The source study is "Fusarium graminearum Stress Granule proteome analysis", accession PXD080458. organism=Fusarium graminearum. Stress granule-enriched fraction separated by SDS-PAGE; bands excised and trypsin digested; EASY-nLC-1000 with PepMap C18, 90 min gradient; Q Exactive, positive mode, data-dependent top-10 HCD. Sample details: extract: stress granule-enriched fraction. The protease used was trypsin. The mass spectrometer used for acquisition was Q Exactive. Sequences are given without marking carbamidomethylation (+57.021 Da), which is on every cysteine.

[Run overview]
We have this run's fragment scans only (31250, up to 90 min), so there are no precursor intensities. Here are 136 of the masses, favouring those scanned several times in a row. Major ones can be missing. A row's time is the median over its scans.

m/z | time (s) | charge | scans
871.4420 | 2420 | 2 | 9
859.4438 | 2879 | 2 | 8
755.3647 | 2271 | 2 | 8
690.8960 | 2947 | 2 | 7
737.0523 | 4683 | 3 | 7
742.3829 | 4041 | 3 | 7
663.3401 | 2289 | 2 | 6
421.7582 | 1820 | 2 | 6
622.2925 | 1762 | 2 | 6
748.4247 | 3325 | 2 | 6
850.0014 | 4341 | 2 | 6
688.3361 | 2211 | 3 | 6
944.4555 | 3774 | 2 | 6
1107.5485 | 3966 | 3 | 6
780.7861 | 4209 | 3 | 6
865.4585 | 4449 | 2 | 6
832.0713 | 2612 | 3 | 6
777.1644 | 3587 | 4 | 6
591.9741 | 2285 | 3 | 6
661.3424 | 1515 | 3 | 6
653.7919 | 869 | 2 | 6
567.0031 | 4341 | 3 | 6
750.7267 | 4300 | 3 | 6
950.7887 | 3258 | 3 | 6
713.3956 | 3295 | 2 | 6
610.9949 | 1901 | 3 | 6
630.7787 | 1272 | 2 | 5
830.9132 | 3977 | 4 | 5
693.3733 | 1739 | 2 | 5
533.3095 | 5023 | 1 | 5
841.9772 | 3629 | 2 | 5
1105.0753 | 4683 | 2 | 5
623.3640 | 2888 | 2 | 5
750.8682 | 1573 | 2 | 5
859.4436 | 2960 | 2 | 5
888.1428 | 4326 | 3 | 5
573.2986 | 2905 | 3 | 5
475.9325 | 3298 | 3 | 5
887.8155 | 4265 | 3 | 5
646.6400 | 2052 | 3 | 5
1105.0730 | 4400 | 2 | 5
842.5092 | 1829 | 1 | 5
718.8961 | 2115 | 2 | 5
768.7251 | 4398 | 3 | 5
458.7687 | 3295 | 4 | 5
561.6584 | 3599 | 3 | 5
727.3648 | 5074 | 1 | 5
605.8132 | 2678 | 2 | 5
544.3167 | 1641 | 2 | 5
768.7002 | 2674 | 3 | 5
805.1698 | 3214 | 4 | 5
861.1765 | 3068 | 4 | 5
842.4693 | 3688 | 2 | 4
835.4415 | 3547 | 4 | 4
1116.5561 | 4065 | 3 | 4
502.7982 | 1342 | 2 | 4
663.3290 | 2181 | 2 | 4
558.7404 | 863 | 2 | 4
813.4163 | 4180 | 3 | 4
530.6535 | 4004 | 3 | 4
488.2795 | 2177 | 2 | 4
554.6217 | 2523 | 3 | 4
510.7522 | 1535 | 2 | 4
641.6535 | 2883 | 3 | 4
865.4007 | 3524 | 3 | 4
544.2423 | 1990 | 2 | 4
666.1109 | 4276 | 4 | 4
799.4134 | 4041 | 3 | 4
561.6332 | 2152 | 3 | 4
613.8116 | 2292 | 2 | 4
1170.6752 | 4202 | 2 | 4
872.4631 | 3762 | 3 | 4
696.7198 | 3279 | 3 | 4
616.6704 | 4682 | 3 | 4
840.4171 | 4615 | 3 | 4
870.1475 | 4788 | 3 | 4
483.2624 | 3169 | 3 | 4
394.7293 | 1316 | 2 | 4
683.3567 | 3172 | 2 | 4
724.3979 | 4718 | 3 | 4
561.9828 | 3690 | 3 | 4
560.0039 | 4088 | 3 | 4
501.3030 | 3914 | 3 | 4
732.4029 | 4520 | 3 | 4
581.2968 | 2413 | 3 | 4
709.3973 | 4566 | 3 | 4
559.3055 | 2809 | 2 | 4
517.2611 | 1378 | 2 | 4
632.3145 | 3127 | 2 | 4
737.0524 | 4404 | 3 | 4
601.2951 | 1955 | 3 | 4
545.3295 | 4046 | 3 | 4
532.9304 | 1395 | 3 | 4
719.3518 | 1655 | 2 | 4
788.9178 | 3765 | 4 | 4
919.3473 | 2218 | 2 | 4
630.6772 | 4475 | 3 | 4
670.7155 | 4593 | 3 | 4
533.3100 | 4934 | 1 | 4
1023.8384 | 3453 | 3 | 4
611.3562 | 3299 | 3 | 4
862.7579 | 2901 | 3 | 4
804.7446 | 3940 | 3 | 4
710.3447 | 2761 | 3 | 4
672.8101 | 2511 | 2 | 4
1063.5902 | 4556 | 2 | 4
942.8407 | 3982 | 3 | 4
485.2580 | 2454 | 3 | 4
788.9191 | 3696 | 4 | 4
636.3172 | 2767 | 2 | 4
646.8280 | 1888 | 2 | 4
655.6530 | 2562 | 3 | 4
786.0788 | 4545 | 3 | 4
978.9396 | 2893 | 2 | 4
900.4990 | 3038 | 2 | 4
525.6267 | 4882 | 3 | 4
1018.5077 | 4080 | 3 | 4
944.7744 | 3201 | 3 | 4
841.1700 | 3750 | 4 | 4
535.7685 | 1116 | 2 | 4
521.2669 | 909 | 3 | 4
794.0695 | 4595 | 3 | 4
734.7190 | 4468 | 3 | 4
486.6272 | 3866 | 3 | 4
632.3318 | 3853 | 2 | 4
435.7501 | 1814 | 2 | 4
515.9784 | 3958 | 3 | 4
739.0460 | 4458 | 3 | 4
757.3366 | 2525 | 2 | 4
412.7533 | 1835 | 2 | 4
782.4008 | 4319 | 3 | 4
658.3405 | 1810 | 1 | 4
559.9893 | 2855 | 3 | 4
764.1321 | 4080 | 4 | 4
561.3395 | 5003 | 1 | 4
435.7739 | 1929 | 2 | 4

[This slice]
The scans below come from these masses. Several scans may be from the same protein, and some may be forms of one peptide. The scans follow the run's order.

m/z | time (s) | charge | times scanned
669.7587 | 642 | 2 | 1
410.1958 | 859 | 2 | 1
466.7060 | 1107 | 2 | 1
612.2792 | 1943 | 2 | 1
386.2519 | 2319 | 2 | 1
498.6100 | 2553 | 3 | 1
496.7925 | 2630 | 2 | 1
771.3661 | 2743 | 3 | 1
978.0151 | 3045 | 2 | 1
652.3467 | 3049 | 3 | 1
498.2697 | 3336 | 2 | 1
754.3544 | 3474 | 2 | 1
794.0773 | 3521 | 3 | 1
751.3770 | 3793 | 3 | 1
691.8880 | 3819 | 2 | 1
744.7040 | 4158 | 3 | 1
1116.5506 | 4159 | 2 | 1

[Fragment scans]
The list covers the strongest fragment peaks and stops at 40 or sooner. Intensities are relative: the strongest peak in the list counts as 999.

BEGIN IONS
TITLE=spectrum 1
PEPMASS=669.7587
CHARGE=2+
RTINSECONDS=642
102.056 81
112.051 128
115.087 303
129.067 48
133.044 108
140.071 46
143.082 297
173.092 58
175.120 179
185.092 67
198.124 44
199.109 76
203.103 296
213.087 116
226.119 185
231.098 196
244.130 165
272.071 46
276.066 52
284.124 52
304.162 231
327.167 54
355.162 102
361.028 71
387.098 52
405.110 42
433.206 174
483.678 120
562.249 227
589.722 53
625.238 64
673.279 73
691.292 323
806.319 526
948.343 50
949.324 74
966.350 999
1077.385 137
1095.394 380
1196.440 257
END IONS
Suggested sequence: AATECDEEEER
Estimated confidence: 0.99
Matched peaks: 175.120 [y1] | 304.162 [y2] | 433.206 [y3] | 562.249 [y4] | 691.292 [y5] | 806.319 [y6] | 966.350 [y7] | 483.678 [y7^2+] | 1095.394 [y8] | 1196.440 [y9] | 143.082 [b2] | 244.130 [b3] | 673.279 [y5-H2O] | 948.343 [y7-H2O] | 949.324 [y7-NH3] | 1077.385 [y8-H2O] | 589.722 [y9-H2O^2+] | 625.238 [y10-H2O^2+] | 226.119 [b3-H2O] | 355.162 [b4-H2O] | 115.087 [a2] | 173.092 [int. AT] | 203.103 [int. TE-CO] | 213.087 [int. TE-H2O] | 231.098 [int. TE] | 276.066 [int. CD] | 387.098 [int. ECD-H2O] | 405.110 [int. ECD] | 102.056 [Imm-E] | 133.044 [Imm-C(cam)]

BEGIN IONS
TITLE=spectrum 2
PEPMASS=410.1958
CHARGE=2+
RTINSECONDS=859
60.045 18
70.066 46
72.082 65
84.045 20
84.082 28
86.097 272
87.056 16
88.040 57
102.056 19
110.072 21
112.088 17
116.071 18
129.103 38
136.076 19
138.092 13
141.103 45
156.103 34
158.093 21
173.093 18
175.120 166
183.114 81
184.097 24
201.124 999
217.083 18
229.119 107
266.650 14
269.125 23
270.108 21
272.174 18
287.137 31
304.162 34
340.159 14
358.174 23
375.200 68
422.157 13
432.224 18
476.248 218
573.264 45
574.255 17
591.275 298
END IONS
Suggested sequence: DLDTAER
Estimated confidence: 0.99
Matched peaks: 175.120 [y1] | 304.162 [y2] | 375.200 [y3] | 476.248 [y4] | 591.275 [y5] | 229.119 [b2] | 158.093 [y1-NH3] | 287.137 [y2-NH3] | 358.174 [y3-NH3] | 573.264 [y5-H2O] | 88.040 [a1] | 201.124 [a2] | 173.093 [int. TA] | 217.083 [int. DT] | 84.045 [Imm-E-H2O] | 86.097 [Imm-L/I] | 102.056 [Imm-E] | 112.088 [Imm-R-NH3]

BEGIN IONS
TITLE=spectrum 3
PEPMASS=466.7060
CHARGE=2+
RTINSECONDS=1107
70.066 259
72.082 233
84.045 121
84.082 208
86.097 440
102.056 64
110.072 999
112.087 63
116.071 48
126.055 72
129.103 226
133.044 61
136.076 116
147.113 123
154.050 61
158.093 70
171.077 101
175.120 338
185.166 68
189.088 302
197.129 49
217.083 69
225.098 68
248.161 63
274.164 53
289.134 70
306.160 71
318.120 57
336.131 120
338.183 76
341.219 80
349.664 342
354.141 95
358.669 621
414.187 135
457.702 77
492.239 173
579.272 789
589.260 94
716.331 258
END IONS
Suggested sequence: SEHSWMR
Estimated confidence: 0.99
Matched peaks: 175.120 [y1] | 306.160 [y2] | 492.239 [y3] | 579.272 [y4] | 716.331 [y5] | 358.669 [y5^2+] | 217.083 [b2] | 354.141 [b3] | 158.093 [y1-NH3] | 289.134 [y2-NH3] | 349.664 [y5-H2O^2+] | 414.187 [y6-H2O^2+] | 336.131 [b3-H2O] | 189.088 [a2] | 457.702 [p-H2O^2+] | 225.098 [int. HS] | 84.045 [Imm-E-H2O] | 102.056 [Imm-E] | 110.072 [Imm-H] | 112.087 [Imm-R-NH3]

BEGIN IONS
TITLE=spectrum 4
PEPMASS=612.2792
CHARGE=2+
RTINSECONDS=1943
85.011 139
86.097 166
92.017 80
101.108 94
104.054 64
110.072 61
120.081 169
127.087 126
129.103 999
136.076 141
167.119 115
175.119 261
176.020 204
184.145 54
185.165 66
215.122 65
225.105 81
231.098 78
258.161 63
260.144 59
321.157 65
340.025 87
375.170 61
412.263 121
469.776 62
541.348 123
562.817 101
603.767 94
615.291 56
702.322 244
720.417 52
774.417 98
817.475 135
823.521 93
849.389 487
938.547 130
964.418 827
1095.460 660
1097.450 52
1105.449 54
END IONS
Suggested sequence: KMDFSNYYR
Estimated confidence: 0.99
Matched peaks: 175.119 [y1] | 615.291 [y4] | 702.322 [y5] | 849.389 [y6] | 964.418 [y7] | 1095.460 [y8] | 260.144 [b2] | 375.170 [b3] | 321.157 [y2-NH3] | 101.108 [a1] | 603.767 [p-NH3^2+] | 104.054 [Imm-M] | 120.081 [Imm-F] | 136.076 [Imm-Y]

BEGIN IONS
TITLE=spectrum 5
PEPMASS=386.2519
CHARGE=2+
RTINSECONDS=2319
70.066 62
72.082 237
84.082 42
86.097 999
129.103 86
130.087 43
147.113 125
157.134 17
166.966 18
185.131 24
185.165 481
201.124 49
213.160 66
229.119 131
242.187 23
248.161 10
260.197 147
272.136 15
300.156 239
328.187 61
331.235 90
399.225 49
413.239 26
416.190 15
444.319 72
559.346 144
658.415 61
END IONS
Suggested sequence: LVDLALK
Estimated confidence: 0.99
Matched peaks: 147.113 [y1] | 260.197 [y2] | 331.235 [y3] | 444.319 [y4] | 559.346 [y5] | 658.415 [y6] | 213.160 [b2] | 328.187 [b3] | 129.103 [y1-H2O] | 130.087 [y1-NH3] | 242.187 [y2-H2O] | 185.165 [a2] | 157.134 [int. LA-CO] | 185.131 [int. LA] | 201.124 [int. DL-CO] | 229.119 [int. DL] | 300.156 [int. DLA] | 399.225 [int. VDLA] | 413.239 [int. DLAL] | 72.082 [Imm-V] | 84.082 [Imm-K-NH3] | 86.097 [Imm-L/I]

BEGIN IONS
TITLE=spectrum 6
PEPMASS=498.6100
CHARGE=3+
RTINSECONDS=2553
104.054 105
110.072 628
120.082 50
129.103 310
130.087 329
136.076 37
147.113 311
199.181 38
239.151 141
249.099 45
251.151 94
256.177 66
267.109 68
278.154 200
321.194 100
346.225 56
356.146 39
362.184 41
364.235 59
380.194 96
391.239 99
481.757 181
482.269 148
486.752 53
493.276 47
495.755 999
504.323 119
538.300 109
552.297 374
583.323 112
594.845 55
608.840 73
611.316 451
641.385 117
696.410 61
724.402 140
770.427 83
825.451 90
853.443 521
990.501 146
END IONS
Suggested sequence: VRPEEIEHLIMK
Estimated confidence: 0.99
Matched peaks: 147.113 [y1] | 278.154 [y2] | 391.239 [y3] | 504.323 [y4] | 641.385 [y5] | 321.194 [y5^2+] | 770.427 [y6] | 256.177 [b2] | 482.269 [b4] | 611.316 [b5] | 724.402 [b6] | 853.443 [b7] | 990.501 [b8] | 495.755 [b8^2+] | 552.297 [b9^2+] | 608.840 [b10^2+] | 129.103 [y1-H2O] | 130.087 [y1-NH3] | 239.151 [b2-NH3] | 486.752 [b8-H2O^2+] | 583.323 [a5] | 696.410 [a6] | 825.451 [a7] | 249.099 [int. EH-H2O] | 251.151 [int. HL] | 267.109 [int. EH] | 356.146 [int. PEE] | 362.184 [int. IEH-H2O] | 364.235 [int. HLI] | 380.194 [int. IEH] | 493.276 [int. IEHL] | 104.054 [Imm-M] | 110.072 [Imm-H]

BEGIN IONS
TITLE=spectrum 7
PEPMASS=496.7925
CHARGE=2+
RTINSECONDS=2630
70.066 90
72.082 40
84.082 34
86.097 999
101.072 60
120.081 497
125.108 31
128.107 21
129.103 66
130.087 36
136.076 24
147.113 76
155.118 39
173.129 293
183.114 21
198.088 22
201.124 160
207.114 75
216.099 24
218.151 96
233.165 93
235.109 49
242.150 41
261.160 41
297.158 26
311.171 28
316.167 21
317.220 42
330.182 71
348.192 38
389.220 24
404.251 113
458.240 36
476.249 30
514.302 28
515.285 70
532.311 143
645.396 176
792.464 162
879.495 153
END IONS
Suggested sequence: LSFLQSVAK
Estimated confidence: 0.99
Matched peaks: 147.113 [y1] | 218.151 [y2] | 317.220 [y3] | 404.251 [y4] | 532.311 [y5] | 645.396 [y6] | 792.464 [y7] | 879.495 [y8] | 201.124 [b2] | 348.192 [b3] | 129.103 [y1-H2O] | 130.087 [y1-NH3] | 514.302 [y5-H2O] | 515.285 [y5-NH3] | 183.114 [b2-H2O] | 330.182 [b3-H2O] | 173.129 [a2] | 198.088 [int. QS-H2O] | 207.114 [int. SF-CO] | 216.099 [int. QS] | 233.165 [int. FL-CO] | 235.109 [int. SF] | 242.150 [int. LQ] | 261.160 [int. FL] | 389.220 [int. FLQ] | 476.249 [int. SFLQ] | 72.082 [Imm-V] | 84.082 [Imm-K-NH3] | 86.097 [Imm-L/I] | 101.072 [Imm-Q] | 120.081 [Imm-F]

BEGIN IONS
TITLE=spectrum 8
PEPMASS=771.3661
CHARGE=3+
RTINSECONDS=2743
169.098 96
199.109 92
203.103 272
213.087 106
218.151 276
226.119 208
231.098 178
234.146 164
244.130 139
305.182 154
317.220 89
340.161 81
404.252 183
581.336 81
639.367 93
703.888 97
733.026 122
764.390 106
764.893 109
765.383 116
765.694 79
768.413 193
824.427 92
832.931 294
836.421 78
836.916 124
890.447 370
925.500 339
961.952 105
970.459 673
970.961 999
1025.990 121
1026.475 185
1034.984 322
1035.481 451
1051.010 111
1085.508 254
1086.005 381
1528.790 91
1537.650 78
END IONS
Relative to scan 7, the neutral mass is about 1319.51 Da heavier. Recurring here: that scan's y2, y3 and y4.
Suggested sequence: AATECDEEEERLSFLQSVAK
Estimated confidence: 0.90
Matched peaks: 218.151 [y2] | 317.220 [y3] | 404.252 [y4] | 639.367 [y11^2+] | 703.888 [y12^2+] | 768.413 [y13^2+] | 832.931 [y14^2+] | 890.447 [y15^2+] | 970.459 [y16^2+] | 1034.984 [y17^2+] | 1085.508 [y18^2+] | 244.130 [b3] | 961.952 [y16-NH3^2+] | 1026.475 [y17-NH3^2+] | 226.119 [b3-H2O] | 765.694 [p-NH3^3+] | 203.103 [int. TE-CO] | 213.087 [int. TE-H2O] | 231.098 [int. TE] | 970.961 [y16^2+ M+1] | 1035.481 [y17^2+ M+1] | 1086.005 [y18^2+ M+1]

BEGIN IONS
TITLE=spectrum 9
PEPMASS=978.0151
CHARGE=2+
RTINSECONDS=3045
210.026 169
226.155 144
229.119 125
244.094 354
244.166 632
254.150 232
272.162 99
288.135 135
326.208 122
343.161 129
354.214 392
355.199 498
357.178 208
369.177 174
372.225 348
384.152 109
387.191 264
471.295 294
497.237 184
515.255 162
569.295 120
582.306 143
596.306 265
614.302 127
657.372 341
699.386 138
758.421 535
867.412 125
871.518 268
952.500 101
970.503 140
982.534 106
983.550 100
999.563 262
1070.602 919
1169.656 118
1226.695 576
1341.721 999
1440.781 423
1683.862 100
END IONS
Suggested sequence: GTIDQVDGVAQITWVQPK
Estimated confidence: 0.99
Matched peaks: 244.166 [y2] | 372.225 [y3] | 471.295 [y4] | 657.372 [y5] | 758.421 [y6] | 871.518 [y7] | 999.563 [y8] | 1070.602 [y9] | 1169.656 [y10] | 1226.695 [y11] | 1341.721 [y12] | 1440.781 [y13] | 1683.862 [y15] | 272.162 [b3] | 387.191 [b4] | 515.255 [b5] | 226.155 [y2-H2O] | 354.214 [y3-H2O] | 355.199 [y3-NH3] | 982.534 [y8-NH3] | 254.150 [b3-H2O] | 369.177 [b4-H2O] | 497.237 [b5-H2O] | 596.306 [b6-H2O] | 867.412 [b9-H2O] | 229.119 [int. ID] | 244.094 [int. DQ] | 288.135 [int. TW] | 343.161 [int. DQV] | 357.178 [int. IDQ]

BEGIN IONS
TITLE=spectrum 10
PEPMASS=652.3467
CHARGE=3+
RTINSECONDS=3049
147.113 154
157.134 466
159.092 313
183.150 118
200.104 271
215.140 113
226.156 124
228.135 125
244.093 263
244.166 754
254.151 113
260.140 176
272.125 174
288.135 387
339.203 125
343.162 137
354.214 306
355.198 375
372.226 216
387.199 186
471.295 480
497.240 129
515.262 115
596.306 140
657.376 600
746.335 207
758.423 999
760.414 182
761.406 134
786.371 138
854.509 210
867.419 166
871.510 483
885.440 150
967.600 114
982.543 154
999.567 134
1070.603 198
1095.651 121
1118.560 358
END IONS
Same neutral mass as scan 9, in a different charge state and at about the same time. Recurring here: scan 9's y2, y3, y4, y5, y6, y7, y8 and y9.
Suggested sequence: GTIDQVDGVAQITWVQPK
Estimated confidence: 0.99
Matched peaks: 147.113 [y1] | 244.166 [y2] | 372.226 [y3] | 471.295 [y4] | 657.376 [y5] | 758.423 [y6] | 871.510 [y7] | 999.567 [y8] | 1070.603 [y9] | 786.371 [b8] | 885.440 [b9] | 226.156 [y2-H2O] | 354.214 [y3-H2O] | 355.198 [y3-NH3] | 982.543 [y8-NH3] | 254.151 [b3-H2O] | 497.240 [b5-H2O] | 596.306 [b6-H2O] | 867.419 [b9-H2O] | 200.104 [int. AQ] | 215.140 [int. TI] | 228.135 [int. QV] | 244.093 [int. DQ] | 260.140 [int. TW-CO] | 272.125 [int. VDG] | 288.135 [int. TW] | 343.162 [int. DQV] | 515.262 [int. TWVQ] | 159.092 [Imm-W]

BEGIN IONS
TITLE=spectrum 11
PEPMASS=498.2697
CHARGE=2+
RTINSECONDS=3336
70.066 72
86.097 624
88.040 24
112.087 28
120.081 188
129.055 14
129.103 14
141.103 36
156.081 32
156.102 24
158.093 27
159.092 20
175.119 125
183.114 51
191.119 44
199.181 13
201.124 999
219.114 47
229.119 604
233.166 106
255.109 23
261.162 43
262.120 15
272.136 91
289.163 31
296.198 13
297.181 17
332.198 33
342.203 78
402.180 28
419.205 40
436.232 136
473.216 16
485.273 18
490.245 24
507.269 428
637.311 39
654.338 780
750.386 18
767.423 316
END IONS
Suggested sequence: DLLFAFNR
Estimated confidence: 0.99
Matched peaks: 175.119 [y1] | 289.163 [y2] | 436.232 [y3] | 507.269 [y4] | 654.338 [y5] | 767.423 [y6] | 229.119 [b2] | 342.203 [b3] | 158.093 [y1-NH3] | 272.136 [y2-NH3] | 419.205 [y3-NH3] | 490.245 [y4-NH3] | 637.311 [y5-NH3] | 88.040 [a1] | 201.124 [a2] | 191.119 [int. FA-CO] | 219.114 [int. FA] | 233.166 [int. LF-CO] | 261.162 [int. LF] | 262.120 [int. FN] | 332.198 [int. LFA] | 86.097 [Imm-L/I] | 112.087 [Imm-R-NH3] | 120.081 [Imm-F]

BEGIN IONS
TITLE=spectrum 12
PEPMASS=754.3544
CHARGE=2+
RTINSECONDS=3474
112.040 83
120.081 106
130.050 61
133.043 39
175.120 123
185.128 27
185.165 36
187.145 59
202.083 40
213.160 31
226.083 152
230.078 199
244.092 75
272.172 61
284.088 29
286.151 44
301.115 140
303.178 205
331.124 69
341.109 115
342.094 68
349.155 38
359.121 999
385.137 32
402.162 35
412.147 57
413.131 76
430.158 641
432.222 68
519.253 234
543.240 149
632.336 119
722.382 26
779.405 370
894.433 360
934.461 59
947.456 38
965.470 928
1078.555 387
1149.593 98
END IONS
Suggested sequence: (ac)-SNDAIADFLSEQR
Estimated confidence: 0.99
Matched peaks: 175.120 [y1] | 303.178 [y2] | 432.222 [y3] | 519.253 [y4] | 632.336 [y5] | 779.405 [y6] | 894.433 [y7] | 965.470 [y8] | 1078.555 [y9] | 1149.593 [y10] | 130.050 [b1] | 244.092 [b2] | 359.121 [b3] | 430.158 [b4] | 543.240 [b5] | 286.151 [y2-NH3] | 947.456 [y8-H2O] | 226.083 [b2-H2O] | 341.109 [b3-H2O] | 342.094 [b3-NH3] | 412.147 [b4-H2O] | 413.131 [b4-NH3] | 331.124 [a3] | 402.162 [a4] | 185.128 [int. AI] | 202.083 [int. ND-CO] | 230.078 [int. ND] | 301.115 [int. NDA] | 120.081 [Imm-F]

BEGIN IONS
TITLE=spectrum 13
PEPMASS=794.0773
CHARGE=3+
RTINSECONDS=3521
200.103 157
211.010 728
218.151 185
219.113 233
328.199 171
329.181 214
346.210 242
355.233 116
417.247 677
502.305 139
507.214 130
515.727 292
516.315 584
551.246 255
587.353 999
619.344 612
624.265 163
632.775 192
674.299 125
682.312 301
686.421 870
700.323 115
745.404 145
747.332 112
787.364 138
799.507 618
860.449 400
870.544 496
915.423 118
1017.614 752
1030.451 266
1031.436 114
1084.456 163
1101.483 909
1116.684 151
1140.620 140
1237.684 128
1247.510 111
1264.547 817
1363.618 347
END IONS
Suggested sequence: KVDNENSQDAYVFALVAVAQAK
Estimated confidence: 0.99
Matched peaks: 218.151 [y2] | 346.210 [y3] | 417.247 [y4] | 516.315 [y5] | 587.353 [y6] | 686.421 [y7] | 799.507 [y8] | 870.544 [y9] | 1017.614 [y10] | 1116.684 [y11] | 700.323 [b6] | 787.364 [b7] | 915.423 [b8] | 1030.451 [b9] | 515.727 [b9^2+] | 1101.483 [b10] | 551.246 [b10^2+] | 1264.547 [b11] | 632.775 [b11^2+] | 1363.618 [b12] | 682.312 [b12^2+] | 328.199 [y3-H2O] | 329.181 [y3-NH3] | 507.214 [b9-NH3^2+] | 1084.456 [b10-NH3] | 1247.510 [b11-NH3] | 624.265 [b11-NH3^2+] | 747.332 [b13-NH3^2+] | 200.103 [int. AQ] | 219.113 [int. FA] | 355.233 [int. ALVA]

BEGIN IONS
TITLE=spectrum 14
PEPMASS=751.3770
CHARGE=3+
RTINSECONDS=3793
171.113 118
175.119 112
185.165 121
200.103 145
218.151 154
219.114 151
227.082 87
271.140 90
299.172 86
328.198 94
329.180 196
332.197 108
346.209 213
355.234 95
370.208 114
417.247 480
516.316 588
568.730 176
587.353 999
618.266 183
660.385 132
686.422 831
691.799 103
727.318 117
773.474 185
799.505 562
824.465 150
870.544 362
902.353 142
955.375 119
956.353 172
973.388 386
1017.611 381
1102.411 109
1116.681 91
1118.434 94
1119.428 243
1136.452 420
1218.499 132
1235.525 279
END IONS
Relative to scan 13, the neutral mass is about 128.10 Da lighter. Recurring here: scan 13's y4, y5, y6, y7, y8, y9, y10 and y11. Moved by the same mass: scan 13's b9 to 902.353 (b8 here), b10 to 973.388 (b9 here), b11 to 1136.452 (b10 here), b12 to 1235.525 (b11 here).
Suggested sequence: VDNENSQDAYVFALVAVAQAK
Estimated confidence: 0.99
Matched peaks: 218.151 [y2] | 346.209 [y3] | 417.247 [y4] | 516.316 [y5] | 587.353 [y6] | 686.422 [y7] | 799.505 [y8] | 870.544 [y9] | 1017.611 [y10] | 1116.681 [y11] | 902.353 [b8] | 973.388 [b9] | 1136.452 [b10] | 1235.525 [b11] | 328.198 [y3-H2O] | 329.180 [y3-NH3] | 955.375 [b9-H2O] | 956.353 [b9-NH3] | 1118.434 [b10-H2O] | 1119.428 [b10-NH3] | 1218.499 [b11-NH3] | 171.113 [int. VA] | 200.103 [int. AQ] | 219.114 [int. FA] | 271.140 [int. AQA] | 299.172 [int. VAQ] | 332.197 [int. FAL] | 355.234 [int. ALVA] | 370.208 [int. AVAQ]

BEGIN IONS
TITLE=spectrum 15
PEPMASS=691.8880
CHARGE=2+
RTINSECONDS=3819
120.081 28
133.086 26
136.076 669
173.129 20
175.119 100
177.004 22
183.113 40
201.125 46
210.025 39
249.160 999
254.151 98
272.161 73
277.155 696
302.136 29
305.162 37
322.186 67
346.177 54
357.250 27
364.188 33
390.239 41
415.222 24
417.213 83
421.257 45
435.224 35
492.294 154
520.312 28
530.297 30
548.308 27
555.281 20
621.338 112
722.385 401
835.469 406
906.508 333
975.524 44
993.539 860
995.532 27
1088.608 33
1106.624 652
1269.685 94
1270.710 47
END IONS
Suggested sequence: IYLSALTEAVFR
Estimated confidence: 0.99
Matched peaks: 175.119 [y1] | 322.186 [y2] | 421.257 [y3] | 492.294 [y4] | 621.338 [y5] | 722.385 [y6] | 835.469 [y7] | 906.508 [y8] | 993.539 [y9] | 1106.624 [y10] | 1269.685 [y11] | 277.155 [b2] | 390.239 [b3] | 548.308 [b5] | 305.162 [y2-NH3] | 975.524 [y9-H2O] | 1088.608 [y10-H2O] | 530.297 [b5-H2O] | 249.160 [a2] | 520.312 [a5] | 173.129 [int. LS-CO] | 183.113 [int. LS-H2O] | 201.125 [int. LS] | 254.151 [int. LSA-H2O] | 272.161 [int. LSA] | 302.136 [int. TEA] | 346.177 [int. YLS-H2O] | 364.188 [int. YLS] | 415.222 [int. ALTE] | 435.224 [int. YLSA] | 120.081 [Imm-F] | 136.076 [Imm-Y]

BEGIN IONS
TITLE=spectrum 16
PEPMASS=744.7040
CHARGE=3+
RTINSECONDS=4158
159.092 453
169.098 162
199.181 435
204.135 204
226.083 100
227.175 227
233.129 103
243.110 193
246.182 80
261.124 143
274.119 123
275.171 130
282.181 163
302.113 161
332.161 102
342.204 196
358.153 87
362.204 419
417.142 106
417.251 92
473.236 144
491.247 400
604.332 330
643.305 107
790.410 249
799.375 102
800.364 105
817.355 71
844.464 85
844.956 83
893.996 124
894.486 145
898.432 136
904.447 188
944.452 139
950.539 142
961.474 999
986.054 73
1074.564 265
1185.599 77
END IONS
Suggested sequence: LLDWDSSVNQLGNWIESAGK
Estimated confidence: 0.99
Matched peaks: 204.135 [y2] | 275.171 [y3] | 362.204 [y4] | 491.247 [y5] | 604.332 [y6] | 790.410 [y7] | 904.447 [y8] | 961.474 [y9] | 1074.564 [y10] | 227.175 [b2] | 342.204 [b3] | 643.305 [b5] | 473.236 [y5-H2O] | 944.452 [y9-NH3] | 1185.599 [y11-NH3] | 898.432 [b8-H2O] | 199.181 [a2] | 243.110 [int. NQ] | 274.119 [int. DW-CO] | 302.113 [int. DW] | 358.153 [int. GNW] | 417.142 [int. DWD] | 159.092 [Imm-W]

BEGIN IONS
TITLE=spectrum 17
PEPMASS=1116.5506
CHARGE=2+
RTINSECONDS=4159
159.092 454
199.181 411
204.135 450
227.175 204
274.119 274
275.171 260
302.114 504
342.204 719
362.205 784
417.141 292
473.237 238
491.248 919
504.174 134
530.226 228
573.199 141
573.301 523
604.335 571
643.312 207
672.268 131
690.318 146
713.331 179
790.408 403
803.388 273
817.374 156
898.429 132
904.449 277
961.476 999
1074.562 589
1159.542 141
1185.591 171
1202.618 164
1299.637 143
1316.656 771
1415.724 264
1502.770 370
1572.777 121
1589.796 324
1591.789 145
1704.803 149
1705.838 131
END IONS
The same neutral mass as scan 16, at another charge and at about the same time. Shared peaks include that scan's y3, y4, y5, y6, y7, y8, y9 and y10.
Suggested sequence: LLDWDSSVNQLGNWIESAGK
Estimated confidence: 0.99
Matched peaks: 204.135 [y2] | 275.171 [y3] | 362.205 [y4] | 491.248 [y5] | 604.335 [y6] | 790.408 [y7] | 904.449 [y8] | 961.476 [y9] | 1074.562 [y10] | 1202.618 [y11] | 1316.656 [y12] | 1415.724 [y13] | 1502.770 [y14] | 1589.796 [y15] | 1704.803 [y16] | 227.175 [b2] | 342.204 [b3] | 643.312 [b5] | 817.374 [b7] | 473.237 [y5-H2O] | 1185.591 [y11-NH3] | 1299.637 [y12-NH3] | 1572.777 [y15-NH3] | 898.429 [b8-H2O] | 199.181 [a2] | 274.119 [int. DW-CO] | 302.114 [int. DW] | 417.141 [int. DWD] | 504.174 [int. DWDS] | 530.226 [int. LDWD] | 159.092 [Imm-W]

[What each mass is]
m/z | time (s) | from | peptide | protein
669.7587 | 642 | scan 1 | AATECDEEEER | PCI domain-containing protein (A0A2H3GXR5)
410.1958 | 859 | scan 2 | DLDTAER | PCI domain-containing protein (A0A2H3GXR5)
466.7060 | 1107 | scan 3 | SEHSWMR | PCI domain-containing protein (A0A2H3GXR5)
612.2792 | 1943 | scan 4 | KMDFSNYYR | PCI domain-containing protein (A0A2H3GXR5)
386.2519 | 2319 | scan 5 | LVDLALK | PCI domain-containing protein (A0A2H3GXR5)
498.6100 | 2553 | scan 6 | VRPEEIEHLIMK | PCI domain-containing protein (A0A2H3GXR5)
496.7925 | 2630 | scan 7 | LSFLQSVAK | PCI domain-containing protein (A0A2H3GXR5)
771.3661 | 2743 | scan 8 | AATECDEEEERLSFLQSVAK | PCI domain-containing protein (A0A2H3GXR5)
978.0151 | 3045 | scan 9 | GTIDQVDGVAQITWVQPK | PCI domain-containing protein (A0A2H3GXR5)
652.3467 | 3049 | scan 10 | GTIDQVDGVAQITWVQPK | PCI domain-containing protein (A0A2H3GXR5)
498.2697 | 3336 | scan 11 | DLLFAFNR | PCI domain-containing protein (A0A2H3GXR5)
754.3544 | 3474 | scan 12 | (ac)-SNDAIADFLSEQR | PCI domain-containing protein (A0A2H3GXR5)
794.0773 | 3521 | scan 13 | KVDNENSQDAYVFALVAVAQAK | PCI domain-containing protein (A0A2H3GXR5)
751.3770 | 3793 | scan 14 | VDNENSQDAYVFALVAVAQAK | PCI domain-containing protein (A0A2H3GXR5)
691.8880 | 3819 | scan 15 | IYLSALTEAVFR | PCI domain-containing protein (A0A2H3GXR5)
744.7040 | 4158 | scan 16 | LLDWDSSVNQLGNWIESAGK | PCI domain-containing protein (A0A2H3GXR5)
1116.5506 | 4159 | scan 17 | LLDWDSSVNQLGNWIESAGK | PCI domain-containing protein (A0A2H3GXR5)

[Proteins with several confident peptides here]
- Scans 1, 2, 3, 4, 5, 6, 7, 8, 9, 10, 11, 12, 13, 14, 15, 16 and 17: 15 peptides of PCI domain-containing protein (FUG_LOCUS562642, A0A2H3GXR5, Gibberella zeae). These scans cover residues 2-14, 77-125, 137-143, 170-178, 232-246, 276-287, 306-317, 326-343 and 357-376 of its 381 residues.